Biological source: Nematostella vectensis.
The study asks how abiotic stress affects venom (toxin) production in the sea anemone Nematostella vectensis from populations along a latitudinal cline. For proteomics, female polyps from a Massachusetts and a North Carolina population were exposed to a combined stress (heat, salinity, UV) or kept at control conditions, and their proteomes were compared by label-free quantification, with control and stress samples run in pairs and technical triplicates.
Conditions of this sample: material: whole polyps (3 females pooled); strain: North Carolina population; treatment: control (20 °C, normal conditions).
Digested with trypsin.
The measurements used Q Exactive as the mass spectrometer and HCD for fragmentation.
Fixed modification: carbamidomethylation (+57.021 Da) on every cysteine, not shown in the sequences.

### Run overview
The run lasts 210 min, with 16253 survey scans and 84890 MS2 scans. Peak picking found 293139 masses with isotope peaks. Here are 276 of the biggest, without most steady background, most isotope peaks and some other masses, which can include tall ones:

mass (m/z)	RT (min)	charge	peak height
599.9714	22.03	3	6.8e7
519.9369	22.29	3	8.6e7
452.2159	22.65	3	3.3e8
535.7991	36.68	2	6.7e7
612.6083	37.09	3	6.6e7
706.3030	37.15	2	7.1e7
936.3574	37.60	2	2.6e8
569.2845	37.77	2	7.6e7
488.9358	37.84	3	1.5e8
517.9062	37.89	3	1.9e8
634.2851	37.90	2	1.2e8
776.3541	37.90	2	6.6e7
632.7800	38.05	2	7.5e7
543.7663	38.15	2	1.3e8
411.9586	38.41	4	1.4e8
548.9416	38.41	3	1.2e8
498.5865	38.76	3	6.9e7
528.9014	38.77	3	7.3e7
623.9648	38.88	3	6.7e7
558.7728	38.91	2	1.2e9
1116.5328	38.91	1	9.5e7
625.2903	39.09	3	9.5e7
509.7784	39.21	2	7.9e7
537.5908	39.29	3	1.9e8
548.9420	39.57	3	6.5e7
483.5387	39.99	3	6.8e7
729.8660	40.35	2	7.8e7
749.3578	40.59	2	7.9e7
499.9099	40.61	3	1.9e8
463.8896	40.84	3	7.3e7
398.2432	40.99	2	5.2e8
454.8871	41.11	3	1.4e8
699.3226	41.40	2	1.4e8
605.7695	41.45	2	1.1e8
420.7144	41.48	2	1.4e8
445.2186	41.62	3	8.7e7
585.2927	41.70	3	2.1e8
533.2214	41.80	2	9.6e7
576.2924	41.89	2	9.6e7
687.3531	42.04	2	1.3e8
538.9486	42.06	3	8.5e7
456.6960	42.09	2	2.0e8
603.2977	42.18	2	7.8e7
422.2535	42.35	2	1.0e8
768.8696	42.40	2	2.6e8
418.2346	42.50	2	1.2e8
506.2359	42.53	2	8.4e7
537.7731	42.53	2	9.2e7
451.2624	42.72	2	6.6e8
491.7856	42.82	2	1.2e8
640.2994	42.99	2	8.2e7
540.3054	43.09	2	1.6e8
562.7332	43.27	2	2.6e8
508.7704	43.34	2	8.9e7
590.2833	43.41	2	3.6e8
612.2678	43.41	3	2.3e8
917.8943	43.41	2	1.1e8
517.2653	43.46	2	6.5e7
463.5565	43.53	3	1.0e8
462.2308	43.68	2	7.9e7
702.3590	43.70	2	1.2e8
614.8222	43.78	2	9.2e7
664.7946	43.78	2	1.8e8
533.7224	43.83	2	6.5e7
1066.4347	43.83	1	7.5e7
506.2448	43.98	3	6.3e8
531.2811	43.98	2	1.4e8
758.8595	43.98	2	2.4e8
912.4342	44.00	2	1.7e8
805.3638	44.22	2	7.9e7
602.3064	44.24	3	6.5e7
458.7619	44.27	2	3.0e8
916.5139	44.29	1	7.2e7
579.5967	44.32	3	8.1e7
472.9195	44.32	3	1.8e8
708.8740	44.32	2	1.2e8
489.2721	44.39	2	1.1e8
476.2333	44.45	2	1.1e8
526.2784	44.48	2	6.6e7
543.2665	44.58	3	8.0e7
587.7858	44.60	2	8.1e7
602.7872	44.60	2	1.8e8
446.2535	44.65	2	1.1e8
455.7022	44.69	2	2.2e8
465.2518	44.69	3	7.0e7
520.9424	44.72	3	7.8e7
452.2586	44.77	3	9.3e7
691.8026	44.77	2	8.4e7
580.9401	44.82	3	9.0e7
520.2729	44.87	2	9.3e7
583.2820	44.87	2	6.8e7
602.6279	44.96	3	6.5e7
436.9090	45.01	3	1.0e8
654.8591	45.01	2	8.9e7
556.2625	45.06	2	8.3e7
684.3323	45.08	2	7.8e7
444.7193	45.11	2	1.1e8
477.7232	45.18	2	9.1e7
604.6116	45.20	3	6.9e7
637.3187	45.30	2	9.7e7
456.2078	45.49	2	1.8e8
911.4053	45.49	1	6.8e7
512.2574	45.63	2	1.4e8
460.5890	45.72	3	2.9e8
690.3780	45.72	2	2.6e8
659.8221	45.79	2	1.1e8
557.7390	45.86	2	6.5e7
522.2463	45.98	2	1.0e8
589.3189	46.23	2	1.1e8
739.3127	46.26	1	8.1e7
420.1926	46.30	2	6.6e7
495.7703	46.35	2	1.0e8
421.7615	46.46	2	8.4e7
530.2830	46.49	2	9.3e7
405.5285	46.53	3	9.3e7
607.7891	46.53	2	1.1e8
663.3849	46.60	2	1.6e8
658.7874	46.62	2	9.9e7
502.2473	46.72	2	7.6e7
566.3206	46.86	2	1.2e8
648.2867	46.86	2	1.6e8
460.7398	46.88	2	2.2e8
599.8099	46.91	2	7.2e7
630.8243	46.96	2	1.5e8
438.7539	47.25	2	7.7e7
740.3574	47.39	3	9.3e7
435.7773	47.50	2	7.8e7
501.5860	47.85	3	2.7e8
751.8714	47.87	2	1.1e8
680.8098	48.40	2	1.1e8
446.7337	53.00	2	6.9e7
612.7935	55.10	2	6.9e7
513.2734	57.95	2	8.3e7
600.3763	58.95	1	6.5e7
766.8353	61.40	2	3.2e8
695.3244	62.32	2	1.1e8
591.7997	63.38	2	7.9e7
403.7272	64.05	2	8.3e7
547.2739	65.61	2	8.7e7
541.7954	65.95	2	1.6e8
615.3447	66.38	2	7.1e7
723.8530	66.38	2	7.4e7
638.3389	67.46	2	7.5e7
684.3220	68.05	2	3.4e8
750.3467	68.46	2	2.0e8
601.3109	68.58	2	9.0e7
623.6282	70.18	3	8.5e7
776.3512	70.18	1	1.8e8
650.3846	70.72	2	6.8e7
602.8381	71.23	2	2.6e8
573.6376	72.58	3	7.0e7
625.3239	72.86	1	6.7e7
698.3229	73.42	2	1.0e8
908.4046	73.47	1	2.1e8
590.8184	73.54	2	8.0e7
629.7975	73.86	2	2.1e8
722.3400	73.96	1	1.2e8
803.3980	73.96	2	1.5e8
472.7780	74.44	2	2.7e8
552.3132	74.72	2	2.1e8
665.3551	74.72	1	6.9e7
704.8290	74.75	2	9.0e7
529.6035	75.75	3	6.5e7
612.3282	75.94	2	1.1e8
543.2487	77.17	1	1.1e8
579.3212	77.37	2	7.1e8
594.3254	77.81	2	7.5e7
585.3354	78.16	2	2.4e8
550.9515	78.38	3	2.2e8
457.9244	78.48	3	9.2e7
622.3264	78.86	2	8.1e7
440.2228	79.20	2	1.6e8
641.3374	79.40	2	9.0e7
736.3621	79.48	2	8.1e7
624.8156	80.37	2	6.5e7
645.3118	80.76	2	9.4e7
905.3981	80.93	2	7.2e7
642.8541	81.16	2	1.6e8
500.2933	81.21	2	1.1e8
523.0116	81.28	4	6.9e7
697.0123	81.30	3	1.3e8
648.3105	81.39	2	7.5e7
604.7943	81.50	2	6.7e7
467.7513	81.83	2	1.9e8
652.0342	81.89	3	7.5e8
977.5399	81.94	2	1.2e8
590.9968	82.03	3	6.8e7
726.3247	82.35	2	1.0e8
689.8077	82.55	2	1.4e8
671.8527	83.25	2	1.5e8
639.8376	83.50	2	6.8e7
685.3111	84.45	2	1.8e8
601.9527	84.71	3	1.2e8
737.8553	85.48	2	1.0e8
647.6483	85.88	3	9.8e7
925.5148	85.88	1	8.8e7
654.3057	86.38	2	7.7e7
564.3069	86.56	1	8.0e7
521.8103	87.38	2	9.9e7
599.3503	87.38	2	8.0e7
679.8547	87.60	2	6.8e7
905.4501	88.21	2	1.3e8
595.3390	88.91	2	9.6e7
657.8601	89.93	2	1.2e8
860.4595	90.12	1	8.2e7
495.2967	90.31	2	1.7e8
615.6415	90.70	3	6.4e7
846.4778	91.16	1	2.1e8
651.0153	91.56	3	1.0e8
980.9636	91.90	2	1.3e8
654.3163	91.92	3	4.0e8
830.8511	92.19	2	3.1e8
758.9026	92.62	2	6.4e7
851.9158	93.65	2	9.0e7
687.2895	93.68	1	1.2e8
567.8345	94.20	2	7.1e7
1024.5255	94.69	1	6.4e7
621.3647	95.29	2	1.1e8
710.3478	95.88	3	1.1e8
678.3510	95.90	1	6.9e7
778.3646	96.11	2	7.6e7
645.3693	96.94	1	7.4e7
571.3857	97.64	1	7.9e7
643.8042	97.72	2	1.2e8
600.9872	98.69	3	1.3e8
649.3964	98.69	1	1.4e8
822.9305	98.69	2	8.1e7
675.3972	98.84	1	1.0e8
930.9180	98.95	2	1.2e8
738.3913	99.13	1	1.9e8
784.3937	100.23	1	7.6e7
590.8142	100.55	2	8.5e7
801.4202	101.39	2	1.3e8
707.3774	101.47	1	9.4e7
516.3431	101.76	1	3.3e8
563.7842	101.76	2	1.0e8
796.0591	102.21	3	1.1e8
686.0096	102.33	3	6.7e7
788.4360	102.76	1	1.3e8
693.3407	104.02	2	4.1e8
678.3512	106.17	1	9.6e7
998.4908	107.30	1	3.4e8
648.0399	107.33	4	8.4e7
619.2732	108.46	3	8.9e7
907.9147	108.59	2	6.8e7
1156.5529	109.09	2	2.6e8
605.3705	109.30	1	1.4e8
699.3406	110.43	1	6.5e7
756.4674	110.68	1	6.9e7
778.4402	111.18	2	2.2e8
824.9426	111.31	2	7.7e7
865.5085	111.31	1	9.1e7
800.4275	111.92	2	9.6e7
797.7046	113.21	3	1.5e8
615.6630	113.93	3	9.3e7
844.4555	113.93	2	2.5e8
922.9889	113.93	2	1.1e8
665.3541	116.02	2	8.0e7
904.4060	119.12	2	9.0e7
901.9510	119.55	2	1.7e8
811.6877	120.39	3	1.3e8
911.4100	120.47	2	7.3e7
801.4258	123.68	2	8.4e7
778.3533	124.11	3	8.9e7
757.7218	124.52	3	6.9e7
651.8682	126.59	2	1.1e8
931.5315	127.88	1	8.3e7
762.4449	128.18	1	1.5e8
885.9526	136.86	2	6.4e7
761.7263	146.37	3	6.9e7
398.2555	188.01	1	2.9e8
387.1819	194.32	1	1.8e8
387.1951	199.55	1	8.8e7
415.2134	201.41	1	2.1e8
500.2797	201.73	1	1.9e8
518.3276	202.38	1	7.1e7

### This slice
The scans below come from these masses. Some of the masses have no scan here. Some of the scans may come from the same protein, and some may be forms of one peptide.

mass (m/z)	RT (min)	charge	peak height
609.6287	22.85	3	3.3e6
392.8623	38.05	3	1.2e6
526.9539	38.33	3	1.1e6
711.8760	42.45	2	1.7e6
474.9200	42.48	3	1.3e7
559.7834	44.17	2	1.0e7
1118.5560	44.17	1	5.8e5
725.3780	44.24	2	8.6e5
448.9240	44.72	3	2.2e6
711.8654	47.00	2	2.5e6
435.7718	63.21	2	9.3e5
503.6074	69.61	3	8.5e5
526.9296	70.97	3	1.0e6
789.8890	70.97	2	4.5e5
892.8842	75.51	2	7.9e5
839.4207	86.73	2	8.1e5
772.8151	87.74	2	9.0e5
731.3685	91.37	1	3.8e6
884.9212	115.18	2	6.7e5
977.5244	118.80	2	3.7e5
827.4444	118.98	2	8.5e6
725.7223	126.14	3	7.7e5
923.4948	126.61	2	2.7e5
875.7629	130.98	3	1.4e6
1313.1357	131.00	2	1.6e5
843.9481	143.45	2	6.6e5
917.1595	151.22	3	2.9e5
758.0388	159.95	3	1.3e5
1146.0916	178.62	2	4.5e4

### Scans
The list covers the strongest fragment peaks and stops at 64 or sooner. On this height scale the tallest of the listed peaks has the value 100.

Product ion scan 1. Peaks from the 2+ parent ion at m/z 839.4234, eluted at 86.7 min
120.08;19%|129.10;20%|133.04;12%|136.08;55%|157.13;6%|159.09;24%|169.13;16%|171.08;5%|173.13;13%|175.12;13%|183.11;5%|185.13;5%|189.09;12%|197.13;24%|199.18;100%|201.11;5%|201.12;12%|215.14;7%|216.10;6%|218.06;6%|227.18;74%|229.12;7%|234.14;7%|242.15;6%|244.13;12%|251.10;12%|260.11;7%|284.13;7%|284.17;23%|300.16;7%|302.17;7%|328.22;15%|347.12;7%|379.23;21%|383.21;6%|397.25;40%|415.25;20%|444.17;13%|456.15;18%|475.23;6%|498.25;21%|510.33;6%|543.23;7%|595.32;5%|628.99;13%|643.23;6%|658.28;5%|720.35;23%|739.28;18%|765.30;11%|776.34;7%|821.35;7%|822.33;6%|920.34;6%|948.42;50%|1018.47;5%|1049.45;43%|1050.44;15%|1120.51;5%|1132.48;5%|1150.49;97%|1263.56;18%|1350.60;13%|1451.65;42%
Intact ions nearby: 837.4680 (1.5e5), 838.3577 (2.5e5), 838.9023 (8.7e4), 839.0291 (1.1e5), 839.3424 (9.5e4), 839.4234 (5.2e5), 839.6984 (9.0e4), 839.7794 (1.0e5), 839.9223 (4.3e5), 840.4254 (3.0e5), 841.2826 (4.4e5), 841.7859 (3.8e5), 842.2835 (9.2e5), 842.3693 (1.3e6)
Peptide matches:
1) LITSITTGDYDTYSK - 99%
Peaks accounted for: 129.10 (y1-H2O); 136.08 (Imm-Y); 171.08 (int TS-H2O); 173.13 (int SI-CO); 183.11 (int SI-H2O); 189.09 (int TS); 197.13 (int IT-H2O); 199.18 (a2); 201.12 (int SI); 215.14 (int IT); 227.18 (b2); 234.14 (y2); 251.10 (int YS); 302.17 (int ITS); 328.22 (b3); 397.25 (b4-H2O); 415.25 (b4); 498.25 (y4); 510.33 (b5-H2O); 776.34 (y6); 1049.45 (y9); 1132.48 (y10-H2O); 1150.49 (y10); 1263.56 (y11); 1350.60 (y12); 1451.65 (y13)

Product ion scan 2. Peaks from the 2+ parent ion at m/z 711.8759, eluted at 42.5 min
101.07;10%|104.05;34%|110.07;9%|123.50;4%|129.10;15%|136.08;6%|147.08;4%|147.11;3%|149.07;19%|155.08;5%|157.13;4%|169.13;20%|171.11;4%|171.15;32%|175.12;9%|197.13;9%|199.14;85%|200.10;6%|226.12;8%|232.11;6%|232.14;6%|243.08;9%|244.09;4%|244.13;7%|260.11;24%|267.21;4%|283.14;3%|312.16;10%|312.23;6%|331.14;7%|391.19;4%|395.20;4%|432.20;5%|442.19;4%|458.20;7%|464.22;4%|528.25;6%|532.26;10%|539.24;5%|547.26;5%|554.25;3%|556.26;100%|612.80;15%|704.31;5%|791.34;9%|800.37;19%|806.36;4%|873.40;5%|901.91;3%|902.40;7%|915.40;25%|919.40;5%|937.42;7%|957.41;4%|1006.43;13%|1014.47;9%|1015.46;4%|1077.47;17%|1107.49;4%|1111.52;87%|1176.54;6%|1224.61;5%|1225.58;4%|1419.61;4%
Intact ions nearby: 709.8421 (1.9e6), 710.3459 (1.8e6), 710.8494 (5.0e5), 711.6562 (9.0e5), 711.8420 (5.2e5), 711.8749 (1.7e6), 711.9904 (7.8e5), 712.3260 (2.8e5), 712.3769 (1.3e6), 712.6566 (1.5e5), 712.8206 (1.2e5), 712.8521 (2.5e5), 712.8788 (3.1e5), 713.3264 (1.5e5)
Peptide matches:
1) VVIPVDGSQHSER - 99%
Peaks accounted for: 101.07 (Imm-Q); 110.07 (Imm-H); 169.13 (int PV-CO); 171.15 (a2); 175.12 (y1); 197.13 (int PV); 199.14 (b2); 312.16 (int PVD); 312.23 (b3); 391.19 (y3); 458.20 (y8 2+); 528.25 (y4); 547.26 (y10-H2O 2+); 556.26 (y10 2+); 612.80 (y11 2+); 800.37 (y7); 915.40 (y8); 1014.47 (y9); 1111.52 (y10); 1224.61 (y11)

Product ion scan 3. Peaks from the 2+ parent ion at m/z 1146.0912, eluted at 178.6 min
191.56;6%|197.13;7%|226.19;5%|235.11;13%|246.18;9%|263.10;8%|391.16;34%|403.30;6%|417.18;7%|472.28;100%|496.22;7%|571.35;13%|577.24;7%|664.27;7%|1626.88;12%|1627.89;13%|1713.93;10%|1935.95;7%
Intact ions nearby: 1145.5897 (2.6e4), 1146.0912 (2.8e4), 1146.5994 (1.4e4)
Peptide matches:
1) DFQWSPVDNIIAFWVPEVK at M+1 - 90%
Peaks accounted for: 197.13 (int PV); 235.11 (a2); 246.18 (y2); 263.10 (b2); 391.16 (b3); 472.28 (y4); 571.35 (y5); 577.24 (b4); 664.27 (b5); 1626.88 (y14); 1627.89 (y14 M+1); 1713.93 (y15)

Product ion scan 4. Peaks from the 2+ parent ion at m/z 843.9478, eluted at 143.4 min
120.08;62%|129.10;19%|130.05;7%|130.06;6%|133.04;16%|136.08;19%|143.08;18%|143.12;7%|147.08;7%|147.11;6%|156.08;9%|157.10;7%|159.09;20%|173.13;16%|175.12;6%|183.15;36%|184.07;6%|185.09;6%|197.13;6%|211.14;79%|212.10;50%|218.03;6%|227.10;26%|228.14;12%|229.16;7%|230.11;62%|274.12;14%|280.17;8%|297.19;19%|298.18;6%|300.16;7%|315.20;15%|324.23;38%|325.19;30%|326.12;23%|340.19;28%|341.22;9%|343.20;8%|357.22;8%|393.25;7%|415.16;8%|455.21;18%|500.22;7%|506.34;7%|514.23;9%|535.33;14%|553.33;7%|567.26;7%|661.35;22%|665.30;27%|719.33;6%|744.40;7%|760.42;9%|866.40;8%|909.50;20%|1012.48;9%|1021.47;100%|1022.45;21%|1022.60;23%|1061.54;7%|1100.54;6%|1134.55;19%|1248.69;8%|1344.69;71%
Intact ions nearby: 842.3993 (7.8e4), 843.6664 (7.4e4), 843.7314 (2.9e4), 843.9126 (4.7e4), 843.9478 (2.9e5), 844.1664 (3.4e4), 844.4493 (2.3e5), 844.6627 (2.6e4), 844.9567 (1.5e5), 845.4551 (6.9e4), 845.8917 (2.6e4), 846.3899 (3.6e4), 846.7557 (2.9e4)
Peptide matches:
1) AASLPLLPELDTYFH - 99%
Peaks accounted for: 120.08 (Imm-F); 136.08 (Imm-Y); 143.08 (b2); 156.08 (y1); 183.15 (int LP-CO); 211.14 (int LP); 212.10 (b3-H2O); 227.10 (int PE); 230.11 (b3); 280.17 (int SLP-H2O); 298.18 (int SLP); 315.20 (a4); 324.23 (int LPL); 325.19 (b4-H2O); 340.19 (int LPE); 343.20 (b4); 455.21 (int PELD); 553.33 (b6); 567.26 (y4); 719.33 (int PELDTY); 1021.47 (y8); 1134.55 (y9); 1344.69 (y11)

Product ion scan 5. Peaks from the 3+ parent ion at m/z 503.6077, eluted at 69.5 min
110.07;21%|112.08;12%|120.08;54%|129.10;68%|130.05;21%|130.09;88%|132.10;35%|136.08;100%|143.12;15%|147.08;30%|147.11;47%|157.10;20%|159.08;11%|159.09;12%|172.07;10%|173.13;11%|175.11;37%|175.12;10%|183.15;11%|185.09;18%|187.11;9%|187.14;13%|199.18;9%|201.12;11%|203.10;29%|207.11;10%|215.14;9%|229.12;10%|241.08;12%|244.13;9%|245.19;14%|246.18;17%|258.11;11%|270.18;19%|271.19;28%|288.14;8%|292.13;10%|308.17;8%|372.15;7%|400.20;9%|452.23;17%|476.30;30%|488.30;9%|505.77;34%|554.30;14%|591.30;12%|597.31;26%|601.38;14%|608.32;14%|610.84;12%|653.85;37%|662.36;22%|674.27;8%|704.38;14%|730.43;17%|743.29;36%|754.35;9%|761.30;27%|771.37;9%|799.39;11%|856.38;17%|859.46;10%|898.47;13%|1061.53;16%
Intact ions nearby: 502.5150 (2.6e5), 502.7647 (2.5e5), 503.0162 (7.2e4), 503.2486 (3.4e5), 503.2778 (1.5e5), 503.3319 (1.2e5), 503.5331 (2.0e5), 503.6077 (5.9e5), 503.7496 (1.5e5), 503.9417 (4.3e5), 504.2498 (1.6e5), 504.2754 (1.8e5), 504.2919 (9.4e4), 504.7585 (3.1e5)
Peptide matches:
1) TTLGIDREDVYVK - 90%
Peaks accounted for: 129.10 (y1-H2O); 130.09 (y1-NH3); 136.08 (Imm-Y); 147.11 (y1); 175.11 (a2); 185.09 (b2-H2O); 203.10 (b2); 246.18 (y2); 597.31 (y10 2+); 653.85 (y11 2+); 704.38 (y12 2+)

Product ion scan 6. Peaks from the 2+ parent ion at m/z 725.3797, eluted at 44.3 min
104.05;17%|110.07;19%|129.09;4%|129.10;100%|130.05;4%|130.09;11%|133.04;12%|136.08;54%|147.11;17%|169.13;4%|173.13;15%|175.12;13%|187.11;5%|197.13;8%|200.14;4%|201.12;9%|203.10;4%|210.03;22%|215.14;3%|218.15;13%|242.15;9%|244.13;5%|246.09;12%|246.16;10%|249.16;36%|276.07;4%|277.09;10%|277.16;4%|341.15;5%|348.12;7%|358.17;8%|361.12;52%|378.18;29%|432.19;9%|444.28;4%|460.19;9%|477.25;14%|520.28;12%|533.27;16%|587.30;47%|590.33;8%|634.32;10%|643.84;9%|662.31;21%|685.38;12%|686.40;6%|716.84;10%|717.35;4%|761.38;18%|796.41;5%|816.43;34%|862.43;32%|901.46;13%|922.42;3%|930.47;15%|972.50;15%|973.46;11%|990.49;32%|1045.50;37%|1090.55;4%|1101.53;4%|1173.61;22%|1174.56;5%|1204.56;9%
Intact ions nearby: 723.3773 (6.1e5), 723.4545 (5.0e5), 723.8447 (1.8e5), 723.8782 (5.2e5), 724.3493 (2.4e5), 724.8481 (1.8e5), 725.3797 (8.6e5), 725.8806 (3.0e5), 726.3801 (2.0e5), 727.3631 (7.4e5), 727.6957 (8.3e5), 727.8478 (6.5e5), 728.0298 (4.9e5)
Peptide matches: unidentified
Seems to contain ions of: MNDVQTVEGTEAR, 2+, precursor 725.34. Ions: 175.12 (y1); 246.09 (b2); 246.16 (y2); 361.12 (b3); 460.19 (b4); 533.27 (y5); 662.31 (y6); 761.38 (y7); 862.43 (y8); 990.49 (y9)

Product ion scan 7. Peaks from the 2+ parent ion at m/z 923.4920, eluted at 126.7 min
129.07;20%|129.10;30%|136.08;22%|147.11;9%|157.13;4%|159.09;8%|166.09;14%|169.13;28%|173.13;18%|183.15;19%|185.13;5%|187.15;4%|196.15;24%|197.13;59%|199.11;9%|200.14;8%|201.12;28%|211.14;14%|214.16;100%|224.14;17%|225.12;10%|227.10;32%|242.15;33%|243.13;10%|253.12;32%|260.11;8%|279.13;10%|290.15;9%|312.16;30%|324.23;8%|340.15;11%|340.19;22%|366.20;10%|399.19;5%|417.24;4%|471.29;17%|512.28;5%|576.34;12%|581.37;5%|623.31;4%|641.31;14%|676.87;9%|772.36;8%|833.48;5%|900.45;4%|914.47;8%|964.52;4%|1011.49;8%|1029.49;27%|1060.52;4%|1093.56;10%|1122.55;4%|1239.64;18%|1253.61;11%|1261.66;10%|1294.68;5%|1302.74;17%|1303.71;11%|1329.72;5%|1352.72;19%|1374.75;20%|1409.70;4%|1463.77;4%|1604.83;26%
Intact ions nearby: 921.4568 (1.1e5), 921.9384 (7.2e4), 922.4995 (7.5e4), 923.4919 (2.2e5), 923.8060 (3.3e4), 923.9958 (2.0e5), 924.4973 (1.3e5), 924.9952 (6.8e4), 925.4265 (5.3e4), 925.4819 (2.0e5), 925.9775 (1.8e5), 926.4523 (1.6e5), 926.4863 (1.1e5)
Peptide matches:
1) QIPVDSLEMKEPIISF - 99%
Peaks accounted for: 166.09 (y1); 214.16 (a2); 224.14 (b2-H2O); 225.12 (b2-NH3); 242.15 (b2); 253.12 (y2); 312.16 (int PVD); 324.23 (int PII); 340.19 (int EPI); 366.20 (y3); 399.19 (int PVDS); 576.34 (y5); 623.31 (b6-NH3); 641.31 (int PVDSLE); 833.48 (y7); 914.47 (precursor-H2O 2+); 964.52 (y8); 1093.56 (y9); 1253.61 (b11-NH3); 1463.77 (b13-NH3); 1604.83 (y14)

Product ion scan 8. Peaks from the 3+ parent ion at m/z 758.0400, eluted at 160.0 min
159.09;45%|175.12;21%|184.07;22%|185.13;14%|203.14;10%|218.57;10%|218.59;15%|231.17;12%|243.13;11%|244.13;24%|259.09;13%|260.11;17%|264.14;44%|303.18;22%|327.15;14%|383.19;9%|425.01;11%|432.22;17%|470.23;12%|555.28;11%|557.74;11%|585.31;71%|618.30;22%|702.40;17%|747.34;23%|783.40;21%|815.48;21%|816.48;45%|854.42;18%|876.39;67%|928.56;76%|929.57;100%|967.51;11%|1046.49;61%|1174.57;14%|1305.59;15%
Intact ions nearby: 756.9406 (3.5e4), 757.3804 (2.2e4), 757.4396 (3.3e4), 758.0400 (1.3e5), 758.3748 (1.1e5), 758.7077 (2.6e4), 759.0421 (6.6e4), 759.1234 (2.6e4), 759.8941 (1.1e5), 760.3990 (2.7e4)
Peptide matches:
1) LASPDAVEAIMQGIEEWEQR - 99%
Peaks accounted for: 159.09 (Imm-W); 175.12 (y1); 185.13 (b2); 243.13 (int IE); 259.09 (int EE); 260.11 (int MQ); 303.18 (y2); 383.19 (int PDAV); 432.22 (y3); 555.28 (b6); 618.30 (y4); 747.34 (y5); 783.40 (b8); 876.39 (y6); 967.51 (b10); 1046.49 (y8); 1174.57 (y9); 1305.59 (y10)

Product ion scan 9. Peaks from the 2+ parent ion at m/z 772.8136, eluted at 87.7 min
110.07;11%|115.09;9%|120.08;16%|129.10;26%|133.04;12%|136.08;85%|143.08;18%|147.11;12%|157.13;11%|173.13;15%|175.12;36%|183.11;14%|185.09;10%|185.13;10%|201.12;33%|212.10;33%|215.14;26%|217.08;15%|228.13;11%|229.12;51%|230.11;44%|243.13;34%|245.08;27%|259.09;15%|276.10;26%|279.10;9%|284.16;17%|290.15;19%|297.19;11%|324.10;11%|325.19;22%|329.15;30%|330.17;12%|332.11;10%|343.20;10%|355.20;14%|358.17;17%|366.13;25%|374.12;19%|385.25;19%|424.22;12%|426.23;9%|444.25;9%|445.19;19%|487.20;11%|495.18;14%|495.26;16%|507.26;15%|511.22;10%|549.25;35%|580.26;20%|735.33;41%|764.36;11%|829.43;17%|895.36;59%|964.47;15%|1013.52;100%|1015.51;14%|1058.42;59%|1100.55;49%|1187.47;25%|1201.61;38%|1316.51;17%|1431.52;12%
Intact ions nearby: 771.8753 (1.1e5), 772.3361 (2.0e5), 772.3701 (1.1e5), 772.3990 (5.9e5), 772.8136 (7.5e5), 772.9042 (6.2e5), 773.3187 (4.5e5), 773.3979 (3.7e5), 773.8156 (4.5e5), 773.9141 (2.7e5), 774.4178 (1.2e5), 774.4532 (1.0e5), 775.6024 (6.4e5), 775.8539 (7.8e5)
Peptide matches:
1) LDEEYCWCVDR - 99%
Peaks accounted for: 133.04 (Imm-C(cam)); 136.08 (Imm-Y); 175.12 (y1); 201.12 (a2); 229.12 (b2); 290.15 (y2); 330.17 (a3); 358.17 (b3); 374.12 (int DEE); 487.20 (b4); 549.25 (y4); 735.33 (y5); 895.36 (y6); 1058.42 (y7); 1187.47 (y8); 1316.51 (y9)

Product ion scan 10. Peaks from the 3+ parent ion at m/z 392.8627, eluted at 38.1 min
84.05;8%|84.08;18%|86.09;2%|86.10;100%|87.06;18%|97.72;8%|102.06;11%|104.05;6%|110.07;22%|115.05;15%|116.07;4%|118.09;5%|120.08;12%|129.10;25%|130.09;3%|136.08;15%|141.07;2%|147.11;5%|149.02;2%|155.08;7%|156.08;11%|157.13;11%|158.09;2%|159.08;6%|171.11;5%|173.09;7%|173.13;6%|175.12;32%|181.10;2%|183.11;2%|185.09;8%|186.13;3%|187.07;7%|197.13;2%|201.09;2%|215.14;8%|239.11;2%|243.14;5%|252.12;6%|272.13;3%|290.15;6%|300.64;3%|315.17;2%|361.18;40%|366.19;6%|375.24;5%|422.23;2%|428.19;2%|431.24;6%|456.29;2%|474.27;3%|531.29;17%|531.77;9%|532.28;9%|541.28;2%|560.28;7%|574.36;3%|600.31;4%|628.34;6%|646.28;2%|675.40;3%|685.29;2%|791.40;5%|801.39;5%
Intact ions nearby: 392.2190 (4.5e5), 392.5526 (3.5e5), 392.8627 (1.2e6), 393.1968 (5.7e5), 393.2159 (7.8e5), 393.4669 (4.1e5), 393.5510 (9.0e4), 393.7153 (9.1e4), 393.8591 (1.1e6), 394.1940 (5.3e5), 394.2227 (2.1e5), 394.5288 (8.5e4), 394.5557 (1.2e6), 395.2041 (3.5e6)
Peptide matches:
1) ADKMEAVADAR - 40%
Peaks accounted for: 84.05 (Imm-E-H2O); 84.08 (Imm-K-NH3); 102.06 (Imm-E); 104.05 (Imm-M); 158.09 (y1-NH3); 159.08 (a2); 175.12 (y1); 181.10 (y3 2+); 187.07 (b2); 315.17 (b3); 361.18 (y3); 366.19 (y7 2+); 531.29 (y5); 646.28 (b6)

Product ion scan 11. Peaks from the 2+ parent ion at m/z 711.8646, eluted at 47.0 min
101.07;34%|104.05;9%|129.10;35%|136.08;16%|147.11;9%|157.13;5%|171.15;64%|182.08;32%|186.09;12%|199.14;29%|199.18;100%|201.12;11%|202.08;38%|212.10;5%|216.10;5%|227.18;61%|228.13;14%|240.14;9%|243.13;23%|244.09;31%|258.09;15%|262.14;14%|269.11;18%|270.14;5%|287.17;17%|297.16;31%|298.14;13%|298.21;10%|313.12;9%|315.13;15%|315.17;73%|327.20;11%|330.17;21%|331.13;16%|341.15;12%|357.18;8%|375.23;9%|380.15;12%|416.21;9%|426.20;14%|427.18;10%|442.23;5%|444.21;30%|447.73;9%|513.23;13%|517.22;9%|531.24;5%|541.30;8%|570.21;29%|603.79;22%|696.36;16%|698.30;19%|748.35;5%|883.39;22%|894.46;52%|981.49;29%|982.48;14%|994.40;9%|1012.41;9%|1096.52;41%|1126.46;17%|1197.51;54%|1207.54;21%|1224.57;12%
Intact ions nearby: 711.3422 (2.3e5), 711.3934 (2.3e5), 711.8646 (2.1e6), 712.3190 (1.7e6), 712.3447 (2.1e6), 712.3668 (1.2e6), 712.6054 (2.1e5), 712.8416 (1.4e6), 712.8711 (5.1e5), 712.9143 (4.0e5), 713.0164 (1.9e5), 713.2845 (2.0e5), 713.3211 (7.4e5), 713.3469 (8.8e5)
Peptide matches:
1) VVQDSPTGTYLDK - 99%
Peaks accounted for: 101.07 (Imm-Q); 129.10 (y1-H2O); 136.08 (Imm-Y); 147.11 (y1); 171.15 (a2); 199.14 (b2); 262.14 (y2); 313.12 (int QDS-H2O); 327.20 (b3); 331.13 (int QDS); 357.18 (int PTGT); 375.23 (y3); 442.23 (b4); 447.73 (y8 2+); 603.79 (y11-H2O 2+); 696.36 (y6); 894.46 (y8); 981.49 (y9); 1096.52 (y10); 1207.54 (y11-NH3); 1224.57 (y11)

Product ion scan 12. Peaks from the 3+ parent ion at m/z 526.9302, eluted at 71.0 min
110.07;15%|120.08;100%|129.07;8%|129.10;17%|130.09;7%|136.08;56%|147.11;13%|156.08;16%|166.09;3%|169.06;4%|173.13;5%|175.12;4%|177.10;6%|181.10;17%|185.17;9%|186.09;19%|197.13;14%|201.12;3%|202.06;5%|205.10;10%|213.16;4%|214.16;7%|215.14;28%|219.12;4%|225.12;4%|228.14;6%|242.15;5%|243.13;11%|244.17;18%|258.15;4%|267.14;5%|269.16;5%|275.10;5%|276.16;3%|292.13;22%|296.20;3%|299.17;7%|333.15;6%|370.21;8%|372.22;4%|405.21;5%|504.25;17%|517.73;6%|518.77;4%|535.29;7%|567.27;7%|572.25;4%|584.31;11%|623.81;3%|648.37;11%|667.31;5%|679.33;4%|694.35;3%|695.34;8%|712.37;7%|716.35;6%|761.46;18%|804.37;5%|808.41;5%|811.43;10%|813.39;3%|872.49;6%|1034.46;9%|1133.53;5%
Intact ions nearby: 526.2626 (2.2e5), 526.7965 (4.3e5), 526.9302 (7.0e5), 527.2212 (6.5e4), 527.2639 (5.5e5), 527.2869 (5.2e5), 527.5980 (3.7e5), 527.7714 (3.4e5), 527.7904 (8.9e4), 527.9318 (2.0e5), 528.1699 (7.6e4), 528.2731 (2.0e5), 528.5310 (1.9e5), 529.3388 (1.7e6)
Peptide matches:
1) FGQIVTEHYPMEK - 99%
Peaks accounted for: 110.07 (Imm-H); 120.08 (Imm-F); 129.10 (y1-H2O); 130.09 (y1-NH3); 136.08 (Imm-Y); 147.11 (y1); 173.13 (int VT-CO); 177.10 (a2); 185.17 (int IV-CO); 186.09 (int GQ); 201.12 (int VT); 205.10 (b2); 213.16 (int IV); 214.16 (int QI-CO); 242.15 (int QI); 258.15 (y2-H2O); 276.16 (y2); 299.17 (int GQI); 333.15 (b3); 504.25 (y4); 517.73 (y8 2+); 567.27 (y9 2+); 623.81 (y10 2+); 667.31 (y5); 679.33 (y11-NH3 2+); 716.35 (y12 2+); 804.37 (y6); 1034.46 (y8); 1133.53 (y9)

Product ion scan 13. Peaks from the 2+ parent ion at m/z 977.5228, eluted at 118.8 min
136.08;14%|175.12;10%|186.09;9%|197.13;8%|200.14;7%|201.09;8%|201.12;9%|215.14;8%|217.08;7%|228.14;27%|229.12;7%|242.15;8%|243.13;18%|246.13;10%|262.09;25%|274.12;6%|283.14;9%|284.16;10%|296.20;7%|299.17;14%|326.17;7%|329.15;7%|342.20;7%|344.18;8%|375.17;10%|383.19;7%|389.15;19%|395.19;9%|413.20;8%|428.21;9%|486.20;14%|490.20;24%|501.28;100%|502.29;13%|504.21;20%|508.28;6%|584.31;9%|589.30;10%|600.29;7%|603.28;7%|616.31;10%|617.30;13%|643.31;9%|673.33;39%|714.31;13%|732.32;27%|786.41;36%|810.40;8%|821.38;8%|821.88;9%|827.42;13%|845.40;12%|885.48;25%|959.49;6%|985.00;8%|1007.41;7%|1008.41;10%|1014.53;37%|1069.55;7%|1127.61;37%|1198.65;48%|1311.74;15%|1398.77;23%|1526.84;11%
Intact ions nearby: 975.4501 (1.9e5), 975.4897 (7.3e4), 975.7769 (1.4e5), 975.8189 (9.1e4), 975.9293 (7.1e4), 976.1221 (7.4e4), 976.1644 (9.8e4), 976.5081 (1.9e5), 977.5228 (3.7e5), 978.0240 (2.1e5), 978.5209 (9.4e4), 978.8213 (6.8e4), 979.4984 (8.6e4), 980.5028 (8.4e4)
Peptide matches:
1) LNAEQSLALEVLGN[Deamidated]PTQR - 99%
Peaks accounted for: 175.12 (y1); 186.09 (int NA); 200.14 (a2); 201.09 (int AE); 201.12 (int SL); 215.14 (int LE-CO); 228.14 (b2); 229.12 (int EV); 243.13 (int LE); 299.17 (b3); 329.15 (int AEQ); 342.20 (int LEV); 383.19 (int LGN[Deamidated]P); 428.21 (b4); 501.28 (y4); 616.31 (y5); 643.31 (b6); 673.33 (y6); 786.41 (y7); 810.40 (b8-NH3); 827.42 (b8); 885.48 (y8); 1014.53 (y9); 1069.55 (b10); 1127.61 (y10); 1198.65 (y11); 1311.74 (y12); 1398.77 (y13); 1526.84 (y14)

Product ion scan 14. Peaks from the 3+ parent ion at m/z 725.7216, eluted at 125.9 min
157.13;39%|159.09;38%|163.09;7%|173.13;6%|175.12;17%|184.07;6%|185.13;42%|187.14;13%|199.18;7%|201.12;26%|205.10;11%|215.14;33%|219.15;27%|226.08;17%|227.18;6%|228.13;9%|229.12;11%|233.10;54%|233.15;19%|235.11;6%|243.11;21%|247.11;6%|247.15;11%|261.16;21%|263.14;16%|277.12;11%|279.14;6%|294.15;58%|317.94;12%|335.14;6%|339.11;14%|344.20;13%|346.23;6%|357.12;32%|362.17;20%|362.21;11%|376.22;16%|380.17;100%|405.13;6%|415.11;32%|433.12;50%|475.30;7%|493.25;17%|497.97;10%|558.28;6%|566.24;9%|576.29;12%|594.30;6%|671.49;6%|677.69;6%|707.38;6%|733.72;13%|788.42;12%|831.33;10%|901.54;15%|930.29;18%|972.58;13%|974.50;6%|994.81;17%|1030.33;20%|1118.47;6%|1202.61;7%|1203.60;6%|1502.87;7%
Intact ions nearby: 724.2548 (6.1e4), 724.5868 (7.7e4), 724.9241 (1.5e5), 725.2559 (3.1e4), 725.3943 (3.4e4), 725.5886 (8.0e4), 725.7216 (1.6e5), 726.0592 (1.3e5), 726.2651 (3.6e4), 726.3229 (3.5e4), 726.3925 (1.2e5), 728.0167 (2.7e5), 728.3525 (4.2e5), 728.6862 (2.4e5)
Peptide matches:
1) NQCGTITLDSLADDLGILKK - 60%
Peaks accounted for: 226.08 (b2-NH3); 243.11 (b2); 671.49 (y6); 901.54 (y8); 972.58 (y9)

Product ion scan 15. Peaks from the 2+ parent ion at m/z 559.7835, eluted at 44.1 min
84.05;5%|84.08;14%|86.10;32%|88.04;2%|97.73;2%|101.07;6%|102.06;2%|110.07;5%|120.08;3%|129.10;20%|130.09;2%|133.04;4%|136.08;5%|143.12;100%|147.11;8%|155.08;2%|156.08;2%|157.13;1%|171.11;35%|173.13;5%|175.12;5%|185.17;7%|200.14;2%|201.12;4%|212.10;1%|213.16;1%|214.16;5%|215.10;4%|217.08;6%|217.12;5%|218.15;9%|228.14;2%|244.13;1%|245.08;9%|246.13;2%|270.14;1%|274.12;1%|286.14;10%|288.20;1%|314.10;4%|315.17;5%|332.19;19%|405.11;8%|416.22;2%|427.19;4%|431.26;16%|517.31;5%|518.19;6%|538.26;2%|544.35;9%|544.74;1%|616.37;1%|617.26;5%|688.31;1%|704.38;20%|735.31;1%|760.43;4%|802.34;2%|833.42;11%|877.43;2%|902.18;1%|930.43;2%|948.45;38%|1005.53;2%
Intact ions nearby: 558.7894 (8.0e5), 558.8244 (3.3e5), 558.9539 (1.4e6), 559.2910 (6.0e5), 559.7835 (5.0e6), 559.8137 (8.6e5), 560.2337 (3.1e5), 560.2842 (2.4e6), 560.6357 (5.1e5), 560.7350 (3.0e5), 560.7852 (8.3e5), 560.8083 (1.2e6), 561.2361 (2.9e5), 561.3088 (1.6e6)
Peptide matches:
1) AVDECIVNAK - 99%
Peaks accounted for: 84.05 (Imm-E-H2O); 84.08 (Imm-K-NH3); 86.10 (Imm-L/I); 88.04 (Imm-D); 102.06 (Imm-E); 129.10 (y1-H2O); 130.09 (y1-NH3); 133.04 (Imm-C(cam)); 143.12 (a2); 147.11 (y1); 171.11 (b2); 185.17 (int IV-CO); 200.14 (y2-H2O); 201.12 (y2-NH3); 213.16 (int IV); 215.10 (int VD); 217.08 (int DE-CO); 218.15 (y2); 245.08 (int DE); 246.13 (int CI-CO); 274.12 (int CI); 286.14 (b3); 315.17 (y3-NH3); 332.19 (y3); 405.11 (int DEC); 431.26 (y4); 518.19 (int DECI); 544.35 (y5); 704.38 (y6); 833.42 (y7); 948.45 (y8)

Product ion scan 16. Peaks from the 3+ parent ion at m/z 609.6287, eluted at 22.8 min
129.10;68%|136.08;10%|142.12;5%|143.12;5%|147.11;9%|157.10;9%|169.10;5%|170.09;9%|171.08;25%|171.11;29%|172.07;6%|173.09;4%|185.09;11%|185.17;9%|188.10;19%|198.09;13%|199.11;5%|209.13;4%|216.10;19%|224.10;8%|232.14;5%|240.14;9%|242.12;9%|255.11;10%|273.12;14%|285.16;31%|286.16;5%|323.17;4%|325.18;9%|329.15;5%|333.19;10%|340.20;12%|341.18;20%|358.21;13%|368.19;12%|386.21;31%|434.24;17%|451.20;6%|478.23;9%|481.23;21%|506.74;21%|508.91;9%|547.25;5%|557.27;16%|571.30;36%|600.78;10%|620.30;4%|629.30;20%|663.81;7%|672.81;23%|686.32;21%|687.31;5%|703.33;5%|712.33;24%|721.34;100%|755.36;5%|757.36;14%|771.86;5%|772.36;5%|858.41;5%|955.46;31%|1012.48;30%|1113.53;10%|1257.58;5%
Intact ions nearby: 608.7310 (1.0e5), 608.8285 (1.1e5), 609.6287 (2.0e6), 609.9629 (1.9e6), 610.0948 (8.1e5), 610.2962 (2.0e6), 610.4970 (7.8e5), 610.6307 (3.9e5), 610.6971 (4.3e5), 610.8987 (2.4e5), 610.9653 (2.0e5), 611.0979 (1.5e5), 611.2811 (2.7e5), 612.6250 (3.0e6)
Peptide matches:
1) LGNTPSGSTGPTADHTTGR - 99%
Peaks accounted for: 143.12 (a2); 157.10 (int PS-CO); 171.11 (b2); 172.07 (int GN); 173.09 (int TA); 185.09 (int PS); 188.10 (int NT-CO); 198.09 (int NT-H2O); 199.11 (int TP); 216.10 (int NT); 224.10 (int PSG-H2O); 232.14 (y2); 242.12 (int PSG); 255.11 (int GNT-H2O); 273.12 (int GNT); 285.16 (b3); 329.15 (int PSGS); 333.19 (y3); 358.21 (a4); 368.19 (b4-H2O); 386.21 (b4); 434.24 (y4); 478.23 (y9 2+); 506.74 (y10 2+); 557.27 (y11 2+); 571.30 (y5); 600.78 (y12 2+); 620.30 (y13-H2O 2+); 629.30 (y13 2+); 663.81 (y14-H2O 2+); 672.81 (y14 2+); 686.32 (y6); 712.33 (y15-H2O 2+); 721.34 (y15 2+); 757.36 (y7); 771.86 (y16 2+); 772.36 (y16 2+ M+1); 858.41 (y8); 955.46 (y9); 1012.48 (y10); 1113.53 (y11); 1257.58 (y13)

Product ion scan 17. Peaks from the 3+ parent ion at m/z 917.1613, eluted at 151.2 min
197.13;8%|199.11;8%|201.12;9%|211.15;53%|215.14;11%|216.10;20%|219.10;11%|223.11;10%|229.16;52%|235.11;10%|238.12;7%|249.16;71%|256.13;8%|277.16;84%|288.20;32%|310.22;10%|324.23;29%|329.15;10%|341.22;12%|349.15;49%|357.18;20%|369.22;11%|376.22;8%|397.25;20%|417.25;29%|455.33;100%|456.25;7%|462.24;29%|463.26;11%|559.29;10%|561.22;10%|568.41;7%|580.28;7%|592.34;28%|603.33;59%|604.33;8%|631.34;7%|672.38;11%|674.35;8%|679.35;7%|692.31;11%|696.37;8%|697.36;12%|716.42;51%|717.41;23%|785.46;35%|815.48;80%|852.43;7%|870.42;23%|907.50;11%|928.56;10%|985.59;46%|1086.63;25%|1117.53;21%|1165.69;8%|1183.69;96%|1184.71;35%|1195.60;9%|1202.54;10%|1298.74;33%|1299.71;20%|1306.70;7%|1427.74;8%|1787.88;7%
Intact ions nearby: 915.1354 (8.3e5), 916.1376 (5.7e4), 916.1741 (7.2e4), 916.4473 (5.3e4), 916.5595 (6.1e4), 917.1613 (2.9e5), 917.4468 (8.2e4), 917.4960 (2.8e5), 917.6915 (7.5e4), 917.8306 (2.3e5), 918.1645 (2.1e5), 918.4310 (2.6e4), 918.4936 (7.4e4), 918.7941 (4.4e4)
Peptide matches:
1) YLVSFSPIVTNTEDPTGIVIWEIR - 99%
Peaks accounted for: 199.11 (int PT); 201.12 (int VT); 211.15 (int PI); 216.10 (int TN); 235.11 (int SF); 238.12 (int PTG-H2O); 249.16 (a2); 256.13 (int PTG); 277.16 (b2); 288.20 (y2); 310.22 (int PIV); 369.22 (int PTGI); 376.22 (b3); 397.25 (int SPIV); 417.25 (y3); 463.26 (b4); 592.34 (y10 2+); 603.33 (y4); 679.35 (b6-H2O); 697.36 (b6); 716.42 (y5); 815.48 (y6); 907.50 (b8); 928.56 (y7); 985.59 (y8); 1086.63 (y9); 1165.69 (y10-H2O); 1183.69 (y10); 1298.74 (y11); 1427.74 (y12)

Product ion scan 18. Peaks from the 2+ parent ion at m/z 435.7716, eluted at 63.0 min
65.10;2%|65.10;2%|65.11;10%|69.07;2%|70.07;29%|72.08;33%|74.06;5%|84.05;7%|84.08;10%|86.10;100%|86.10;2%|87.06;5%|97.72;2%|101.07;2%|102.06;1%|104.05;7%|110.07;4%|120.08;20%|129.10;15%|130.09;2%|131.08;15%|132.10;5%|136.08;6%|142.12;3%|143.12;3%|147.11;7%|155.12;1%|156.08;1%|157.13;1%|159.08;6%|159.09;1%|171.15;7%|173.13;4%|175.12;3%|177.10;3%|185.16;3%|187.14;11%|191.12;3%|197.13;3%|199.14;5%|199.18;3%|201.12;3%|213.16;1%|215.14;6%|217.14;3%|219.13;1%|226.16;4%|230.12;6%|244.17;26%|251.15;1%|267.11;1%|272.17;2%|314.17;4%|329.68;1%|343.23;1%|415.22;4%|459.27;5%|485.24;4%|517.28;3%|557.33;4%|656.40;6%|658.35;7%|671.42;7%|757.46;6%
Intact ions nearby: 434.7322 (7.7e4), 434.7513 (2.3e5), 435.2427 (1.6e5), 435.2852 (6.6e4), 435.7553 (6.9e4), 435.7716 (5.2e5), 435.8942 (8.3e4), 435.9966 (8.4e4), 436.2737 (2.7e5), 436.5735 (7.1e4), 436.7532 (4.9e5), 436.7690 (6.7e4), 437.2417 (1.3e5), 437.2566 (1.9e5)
Peptide matches:
1) ITVDVVPK - 98%
Peaks accounted for: 70.07 (Imm-P); 72.08 (Imm-V); 74.06 (Imm-T); 84.08 (Imm-K-NH3); 86.10 (Imm-L/I); 129.10 (y1-H2O); 130.09 (y1-NH3); 147.11 (y1); 171.15 (int VV-CO); 173.13 (int TV-CO); 187.14 (a2); 197.13 (b2-H2O); 199.14 (int VV); 201.12 (int TV); 215.14 (b2); 226.16 (y2-H2O); 244.17 (y2); 314.17 (int VDV); 343.23 (y3); 415.22 (int TVDV); 557.33 (y5); 656.40 (y6); 757.46 (y7)

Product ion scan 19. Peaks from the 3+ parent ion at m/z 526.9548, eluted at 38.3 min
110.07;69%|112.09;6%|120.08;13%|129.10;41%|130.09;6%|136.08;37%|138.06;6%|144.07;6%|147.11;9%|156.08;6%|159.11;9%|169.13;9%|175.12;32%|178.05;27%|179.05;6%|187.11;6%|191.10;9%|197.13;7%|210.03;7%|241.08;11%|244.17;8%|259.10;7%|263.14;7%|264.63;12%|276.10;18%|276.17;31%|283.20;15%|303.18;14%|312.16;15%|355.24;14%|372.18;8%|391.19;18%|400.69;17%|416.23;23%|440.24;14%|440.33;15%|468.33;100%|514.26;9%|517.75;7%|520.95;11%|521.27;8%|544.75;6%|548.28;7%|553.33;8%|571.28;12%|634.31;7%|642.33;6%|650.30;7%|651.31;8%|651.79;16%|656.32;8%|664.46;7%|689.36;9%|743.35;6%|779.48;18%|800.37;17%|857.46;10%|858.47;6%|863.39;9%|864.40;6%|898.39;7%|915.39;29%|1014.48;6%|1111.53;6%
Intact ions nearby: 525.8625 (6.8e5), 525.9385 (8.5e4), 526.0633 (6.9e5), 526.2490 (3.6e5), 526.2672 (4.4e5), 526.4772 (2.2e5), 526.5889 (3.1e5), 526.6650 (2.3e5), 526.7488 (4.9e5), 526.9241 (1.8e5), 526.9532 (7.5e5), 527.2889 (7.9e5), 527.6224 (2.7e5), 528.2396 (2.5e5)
Against scan 2, this peptide measures about 156.11 Da heavier. The peaks in common include that scan's y1, y3, y7, y8, y9 and y10. Shifted by that mass: scan 2's b2 to 355.24 (b3 here), b3 to 468.33 (b4 here).
Peptide matches:
1) RVVIPVDGSQHSER - 99%
Peaks accounted for: 110.07 (Imm-H); 112.09 (Imm-R-NH3); 169.13 (int PV-CO); 175.12 (y1); 197.13 (int PV); 264.63 (y4 2+); 283.20 (b5 2+); 312.16 (int PVD); 355.24 (b3); 372.18 (y6 2+); 391.19 (y3); 400.69 (y7 2+); 440.33 (a4); 468.33 (b4); 520.95 (precursor-H2O 3+); 521.27 (precursor-NH3 3+); 664.46 (b6); 743.35 (y6); 779.48 (b7); 800.37 (y7); 915.39 (y8); 1014.48 (y9); 1111.53 (y10)

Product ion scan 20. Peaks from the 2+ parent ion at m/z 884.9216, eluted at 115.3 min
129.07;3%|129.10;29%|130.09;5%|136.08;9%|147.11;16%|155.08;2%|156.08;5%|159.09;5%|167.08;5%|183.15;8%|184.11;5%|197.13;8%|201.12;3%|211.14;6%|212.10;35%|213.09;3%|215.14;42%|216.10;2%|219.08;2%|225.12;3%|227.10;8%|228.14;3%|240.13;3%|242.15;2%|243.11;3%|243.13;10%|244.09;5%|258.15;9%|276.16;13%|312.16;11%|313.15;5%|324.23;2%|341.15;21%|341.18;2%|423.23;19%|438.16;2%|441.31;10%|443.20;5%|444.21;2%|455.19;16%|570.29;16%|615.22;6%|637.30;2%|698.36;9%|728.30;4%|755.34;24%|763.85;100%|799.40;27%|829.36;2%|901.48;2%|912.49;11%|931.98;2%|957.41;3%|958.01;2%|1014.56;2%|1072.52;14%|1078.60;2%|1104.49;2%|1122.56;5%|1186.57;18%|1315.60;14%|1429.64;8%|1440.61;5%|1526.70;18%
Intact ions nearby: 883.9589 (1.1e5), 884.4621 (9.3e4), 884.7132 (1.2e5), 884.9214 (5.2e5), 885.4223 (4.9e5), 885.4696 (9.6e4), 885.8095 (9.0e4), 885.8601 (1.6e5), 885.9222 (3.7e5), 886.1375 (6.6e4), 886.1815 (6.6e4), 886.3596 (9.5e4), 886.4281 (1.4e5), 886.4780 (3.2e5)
Peptide matches:
1) EIPNENCITQFFEK - 99%
Peaks accounted for: 129.10 (y1-H2O); 130.09 (y1-NH3); 147.11 (y1); 183.15 (int IP-CO); 184.11 (int PN-CO); 211.14 (int IP); 212.10 (int PN); 215.14 (a2); 216.10 (int NE-CO); 225.12 (b2-H2O); 243.13 (b2); 244.09 (int NE); 258.15 (y2-H2O); 276.16 (y2); 341.15 (int PNE); 423.23 (y3); 455.19 (int PNEN); 570.29 (y4); 615.22 (int PNENC); 698.36 (y5); 728.30 (int PNENCI); 755.34 (y12-NH3 2+); 763.85 (y12 2+); 799.40 (y6); 912.49 (y7); 1072.52 (y8); 1186.57 (y9); 1315.60 (y10); 1429.64 (y11); 1526.70 (y12)

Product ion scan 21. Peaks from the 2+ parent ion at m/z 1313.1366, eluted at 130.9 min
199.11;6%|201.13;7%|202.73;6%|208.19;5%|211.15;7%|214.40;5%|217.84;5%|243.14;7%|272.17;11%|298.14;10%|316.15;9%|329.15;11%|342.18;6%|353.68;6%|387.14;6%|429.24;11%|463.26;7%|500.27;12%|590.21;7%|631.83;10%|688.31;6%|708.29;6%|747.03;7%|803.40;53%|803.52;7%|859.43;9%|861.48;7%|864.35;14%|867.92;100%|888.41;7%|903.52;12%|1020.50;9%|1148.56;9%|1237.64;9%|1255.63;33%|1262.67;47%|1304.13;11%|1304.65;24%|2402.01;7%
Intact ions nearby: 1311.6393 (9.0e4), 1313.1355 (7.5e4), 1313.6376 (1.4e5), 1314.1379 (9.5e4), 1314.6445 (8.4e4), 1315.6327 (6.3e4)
Peptide matches:
1) DSLLAYLDEPMDTEESGLAFRPR - 90%
Peaks accounted for: 201.13 (int SL); 272.17 (y2); 298.14 (b3-H2O); 316.15 (b3); 429.24 (b4); 500.27 (b5); 631.83 (y11 2+); 803.40 (y14 2+); 867.92 (y15 2+); 903.52 (y8); 1020.50 (b9); 1255.63 (y22 2+); 1262.67 (y11); 1304.13 (precursor-H2O 2+); 1304.65 (precursor-NH3 2+)

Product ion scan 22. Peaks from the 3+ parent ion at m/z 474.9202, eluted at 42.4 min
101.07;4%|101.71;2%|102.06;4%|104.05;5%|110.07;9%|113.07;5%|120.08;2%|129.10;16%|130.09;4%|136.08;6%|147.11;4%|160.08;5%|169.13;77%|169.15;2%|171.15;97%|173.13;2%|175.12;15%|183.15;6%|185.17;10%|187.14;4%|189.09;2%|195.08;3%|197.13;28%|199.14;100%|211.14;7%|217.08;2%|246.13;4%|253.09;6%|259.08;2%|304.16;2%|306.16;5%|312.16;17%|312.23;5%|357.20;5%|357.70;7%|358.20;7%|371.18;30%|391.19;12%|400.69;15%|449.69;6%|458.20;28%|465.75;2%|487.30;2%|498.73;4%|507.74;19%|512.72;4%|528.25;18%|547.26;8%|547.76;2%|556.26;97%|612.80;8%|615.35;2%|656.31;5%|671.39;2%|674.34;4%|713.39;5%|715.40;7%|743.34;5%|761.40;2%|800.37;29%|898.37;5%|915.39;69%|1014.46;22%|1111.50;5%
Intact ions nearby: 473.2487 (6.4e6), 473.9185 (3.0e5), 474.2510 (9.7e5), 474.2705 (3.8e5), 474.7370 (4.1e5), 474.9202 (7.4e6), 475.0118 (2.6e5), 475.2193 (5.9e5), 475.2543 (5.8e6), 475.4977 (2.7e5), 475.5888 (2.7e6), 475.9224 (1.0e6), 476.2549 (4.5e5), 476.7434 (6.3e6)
Same neutral mass as scan 2, in a different charge state and at about the same time. Shared peaks include scan 2's y3, y4, y7, y8, y8 2+, y9, y10 2+ and y11 2+.
Peptide matches:
1) VVIPVDGSQHSER - 99%
Peaks accounted for: 101.07 (Imm-Q); 102.06 (Imm-E); 110.07 (Imm-H); 169.13 (int PV-CO); 171.15 (a2); 175.12 (y1); 183.15 (int IP-CO); 189.09 (int SE-CO); 197.13 (int PV); 199.14 (b2); 211.14 (int IP); 217.08 (int SE); 304.16 (y2); 312.16 (int PVD); 312.23 (b3); 371.18 (y10 3+); 391.19 (y3); 400.69 (y7 2+); 449.69 (y8-NH3 2+); 458.20 (y8 2+); 498.73 (y9-H2O 2+); 507.74 (y9 2+); 528.25 (y4); 547.26 (y10-H2O 2+); 556.26 (y10 2+); 612.80 (y11 2+); 656.31 (y5); 743.34 (y6); 800.37 (y7); 898.37 (y8-NH3); 915.39 (y8); 1014.46 (y9)

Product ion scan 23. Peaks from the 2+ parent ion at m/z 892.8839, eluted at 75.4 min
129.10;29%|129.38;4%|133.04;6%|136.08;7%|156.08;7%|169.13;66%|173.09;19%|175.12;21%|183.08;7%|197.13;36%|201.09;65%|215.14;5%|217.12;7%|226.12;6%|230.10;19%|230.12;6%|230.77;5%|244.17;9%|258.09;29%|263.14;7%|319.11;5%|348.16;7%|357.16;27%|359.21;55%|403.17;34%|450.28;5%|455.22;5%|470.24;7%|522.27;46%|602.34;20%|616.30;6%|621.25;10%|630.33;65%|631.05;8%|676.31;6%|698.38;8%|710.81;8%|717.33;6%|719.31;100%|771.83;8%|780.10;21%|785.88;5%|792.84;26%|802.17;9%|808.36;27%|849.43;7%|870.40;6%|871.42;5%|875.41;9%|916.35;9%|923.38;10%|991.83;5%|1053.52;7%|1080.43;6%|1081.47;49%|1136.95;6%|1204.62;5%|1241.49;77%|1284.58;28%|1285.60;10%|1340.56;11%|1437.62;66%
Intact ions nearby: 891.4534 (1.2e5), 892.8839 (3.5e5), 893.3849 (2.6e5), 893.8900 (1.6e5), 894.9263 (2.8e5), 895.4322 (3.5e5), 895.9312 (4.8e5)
Peptide matches:
1) EAFPVCGTDGNDYPSR - 99%
Peaks accounted for: 133.04 (Imm-C(cam)); 136.08 (Imm-Y); 169.13 (int PV-CO); 173.09 (a2); 175.12 (y1); 183.08 (b2-H2O); 197.13 (int PV); 201.09 (b2); 319.11 (int CGT); 348.16 (b3); 357.16 (int PVC); 359.21 (y3); 522.27 (y4); 621.25 (y11 2+); 719.31 (y13 2+); 792.84 (y14 2+); 808.36 (y7); 1081.47 (y10); 1241.49 (y11); 1340.56 (y12); 1437.62 (y13)

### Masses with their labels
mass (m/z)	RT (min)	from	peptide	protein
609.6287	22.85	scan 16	LGNTPSGSTGPTADHTTGR	Metalloendopeptidase (A7SJ13)
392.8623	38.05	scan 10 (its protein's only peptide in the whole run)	ADKMEAVADAR (only a guess)	Uncharacterized protein (A7SVR8), if the peptide is right (rests on one peptide)
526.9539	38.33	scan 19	RVVIPVDGSQHSER	UspA domain-containing protein (A7RUS8)
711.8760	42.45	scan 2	VVIPVDGSQHSER	UspA domain-containing protein (A7RUS8)
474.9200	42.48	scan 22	VVIPVDGSQHSER	UspA domain-containing protein (A7RUS8)
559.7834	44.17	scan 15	AVDECIVNAK	UspA domain-containing protein (A7RUS8)
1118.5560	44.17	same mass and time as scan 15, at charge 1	AVDECIVNAK	UspA domain-containing protein (A7RUS8)
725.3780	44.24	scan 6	unknown	-
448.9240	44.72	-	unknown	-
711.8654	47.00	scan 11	VVQDSPTGTYLDK	Uncharacterized protein (A7SX05)
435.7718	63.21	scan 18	ITVDVVPK	Uncharacterized protein (A7SX05)
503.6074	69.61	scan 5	TTLGIDREDVYVK	Uncharacterized protein (A7SX05)
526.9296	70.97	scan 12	FGQIVTEHYPMEK	RRM domain-containing protein (A7SCN6)
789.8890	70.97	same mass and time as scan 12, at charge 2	FGQIVTEHYPMEK	RRM domain-containing protein (A7SCN6)
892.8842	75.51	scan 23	EAFPVCGTDGNDYPSR	Uncharacterized protein (A7RFR0)
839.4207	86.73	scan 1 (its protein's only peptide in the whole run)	LITSITTGDYDTYSK	calcium/calmodulin-dependent protein kinase (A7T0H5) (rests on one peptide)
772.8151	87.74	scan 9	LDEEYCWCVDR	Uncharacterized protein (A7RFR0)
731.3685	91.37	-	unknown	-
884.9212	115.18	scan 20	EIPNENCITQFFEK	Uncharacterized protein (A7RFR0)
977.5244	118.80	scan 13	LNAEQSLALEVLGN[Deamidated]PTQR	Metalloendopeptidase (A7SJ13)
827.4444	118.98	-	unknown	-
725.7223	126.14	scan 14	NQCGTITLDSLADDLGILKK (uncertain)	Uncharacterized protein (A7SX05), if the peptide is right
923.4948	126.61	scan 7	QIPVDSLEMKEPIISF	RRM domain-containing protein (A7SCN6)
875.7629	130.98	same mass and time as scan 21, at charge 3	DSLLAYLDEPMDTEESGLAFRPR	26S proteasome regulatory subunit RPN3 (A7SQQ7)
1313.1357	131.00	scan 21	DSLLAYLDEPMDTEESGLAFRPR	26S proteasome regulatory subunit RPN3 (A7SQQ7)
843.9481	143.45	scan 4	AASLPLLPELDTYFH	26S proteasome regulatory subunit RPN3 (A7SQQ7)
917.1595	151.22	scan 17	YLVSFSPIVTNTEDPTGIVIWEIR	RRM domain-containing protein (A7SCN6)
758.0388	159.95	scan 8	LASPDAVEAIMQGIEEWEQR	Metalloendopeptidase (A7SJ13)
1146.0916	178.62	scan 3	DFQWSPVDNIIAFWVPEVK at M+1	RRM domain-containing protein (A7SCN6)

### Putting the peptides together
- Scans 2, 15, 19 and 22: 3 peptides of UspA domain-containing protein (NEMVEDRAFT_v1g236658, A7RUS8). These scans cover residues 8-21 and 67-76 of its 160 residues.
- Scans 3, 7, 12 and 17: 4 peptides of RRM domain-containing protein (NEMVEDRAFT_v1g113484, A7SCN6). These scans cover residues 48-60, 221-244, 303-321 and 387-402 of its 647 residues.
- Scans 4 and 21: 2 peptides of 26S proteasome regulatory subunit RPN3 (NEMVEDRAFT_v1g233482, A7SQQ7). These scans cover residues 90-112 and 116-130 of its 495 residues.
- Scans 5, 11 and 18: 3 peptides of Uncharacterized protein (NEMVEDRAFT_v1g247874, A7SX05). These scans cover residues 91-124 of its 271 residues. Scan 14 may belong here too.
- Scans 8, 13 and 16: 3 peptides of Metalloendopeptidase (NEMVEDRAFT_v1g120119, A7SJ13). These scans cover residues 19-36, 64-83 and 281-299 of its 418 residues.
- Scans 9, 20 and 23: 3 peptides of Uncharacterized protein (NEMVEDRAFT_v1g196524, A7RFR0). These scans cover residues 79-94, 263-276 and 342-352 of its 381 residues.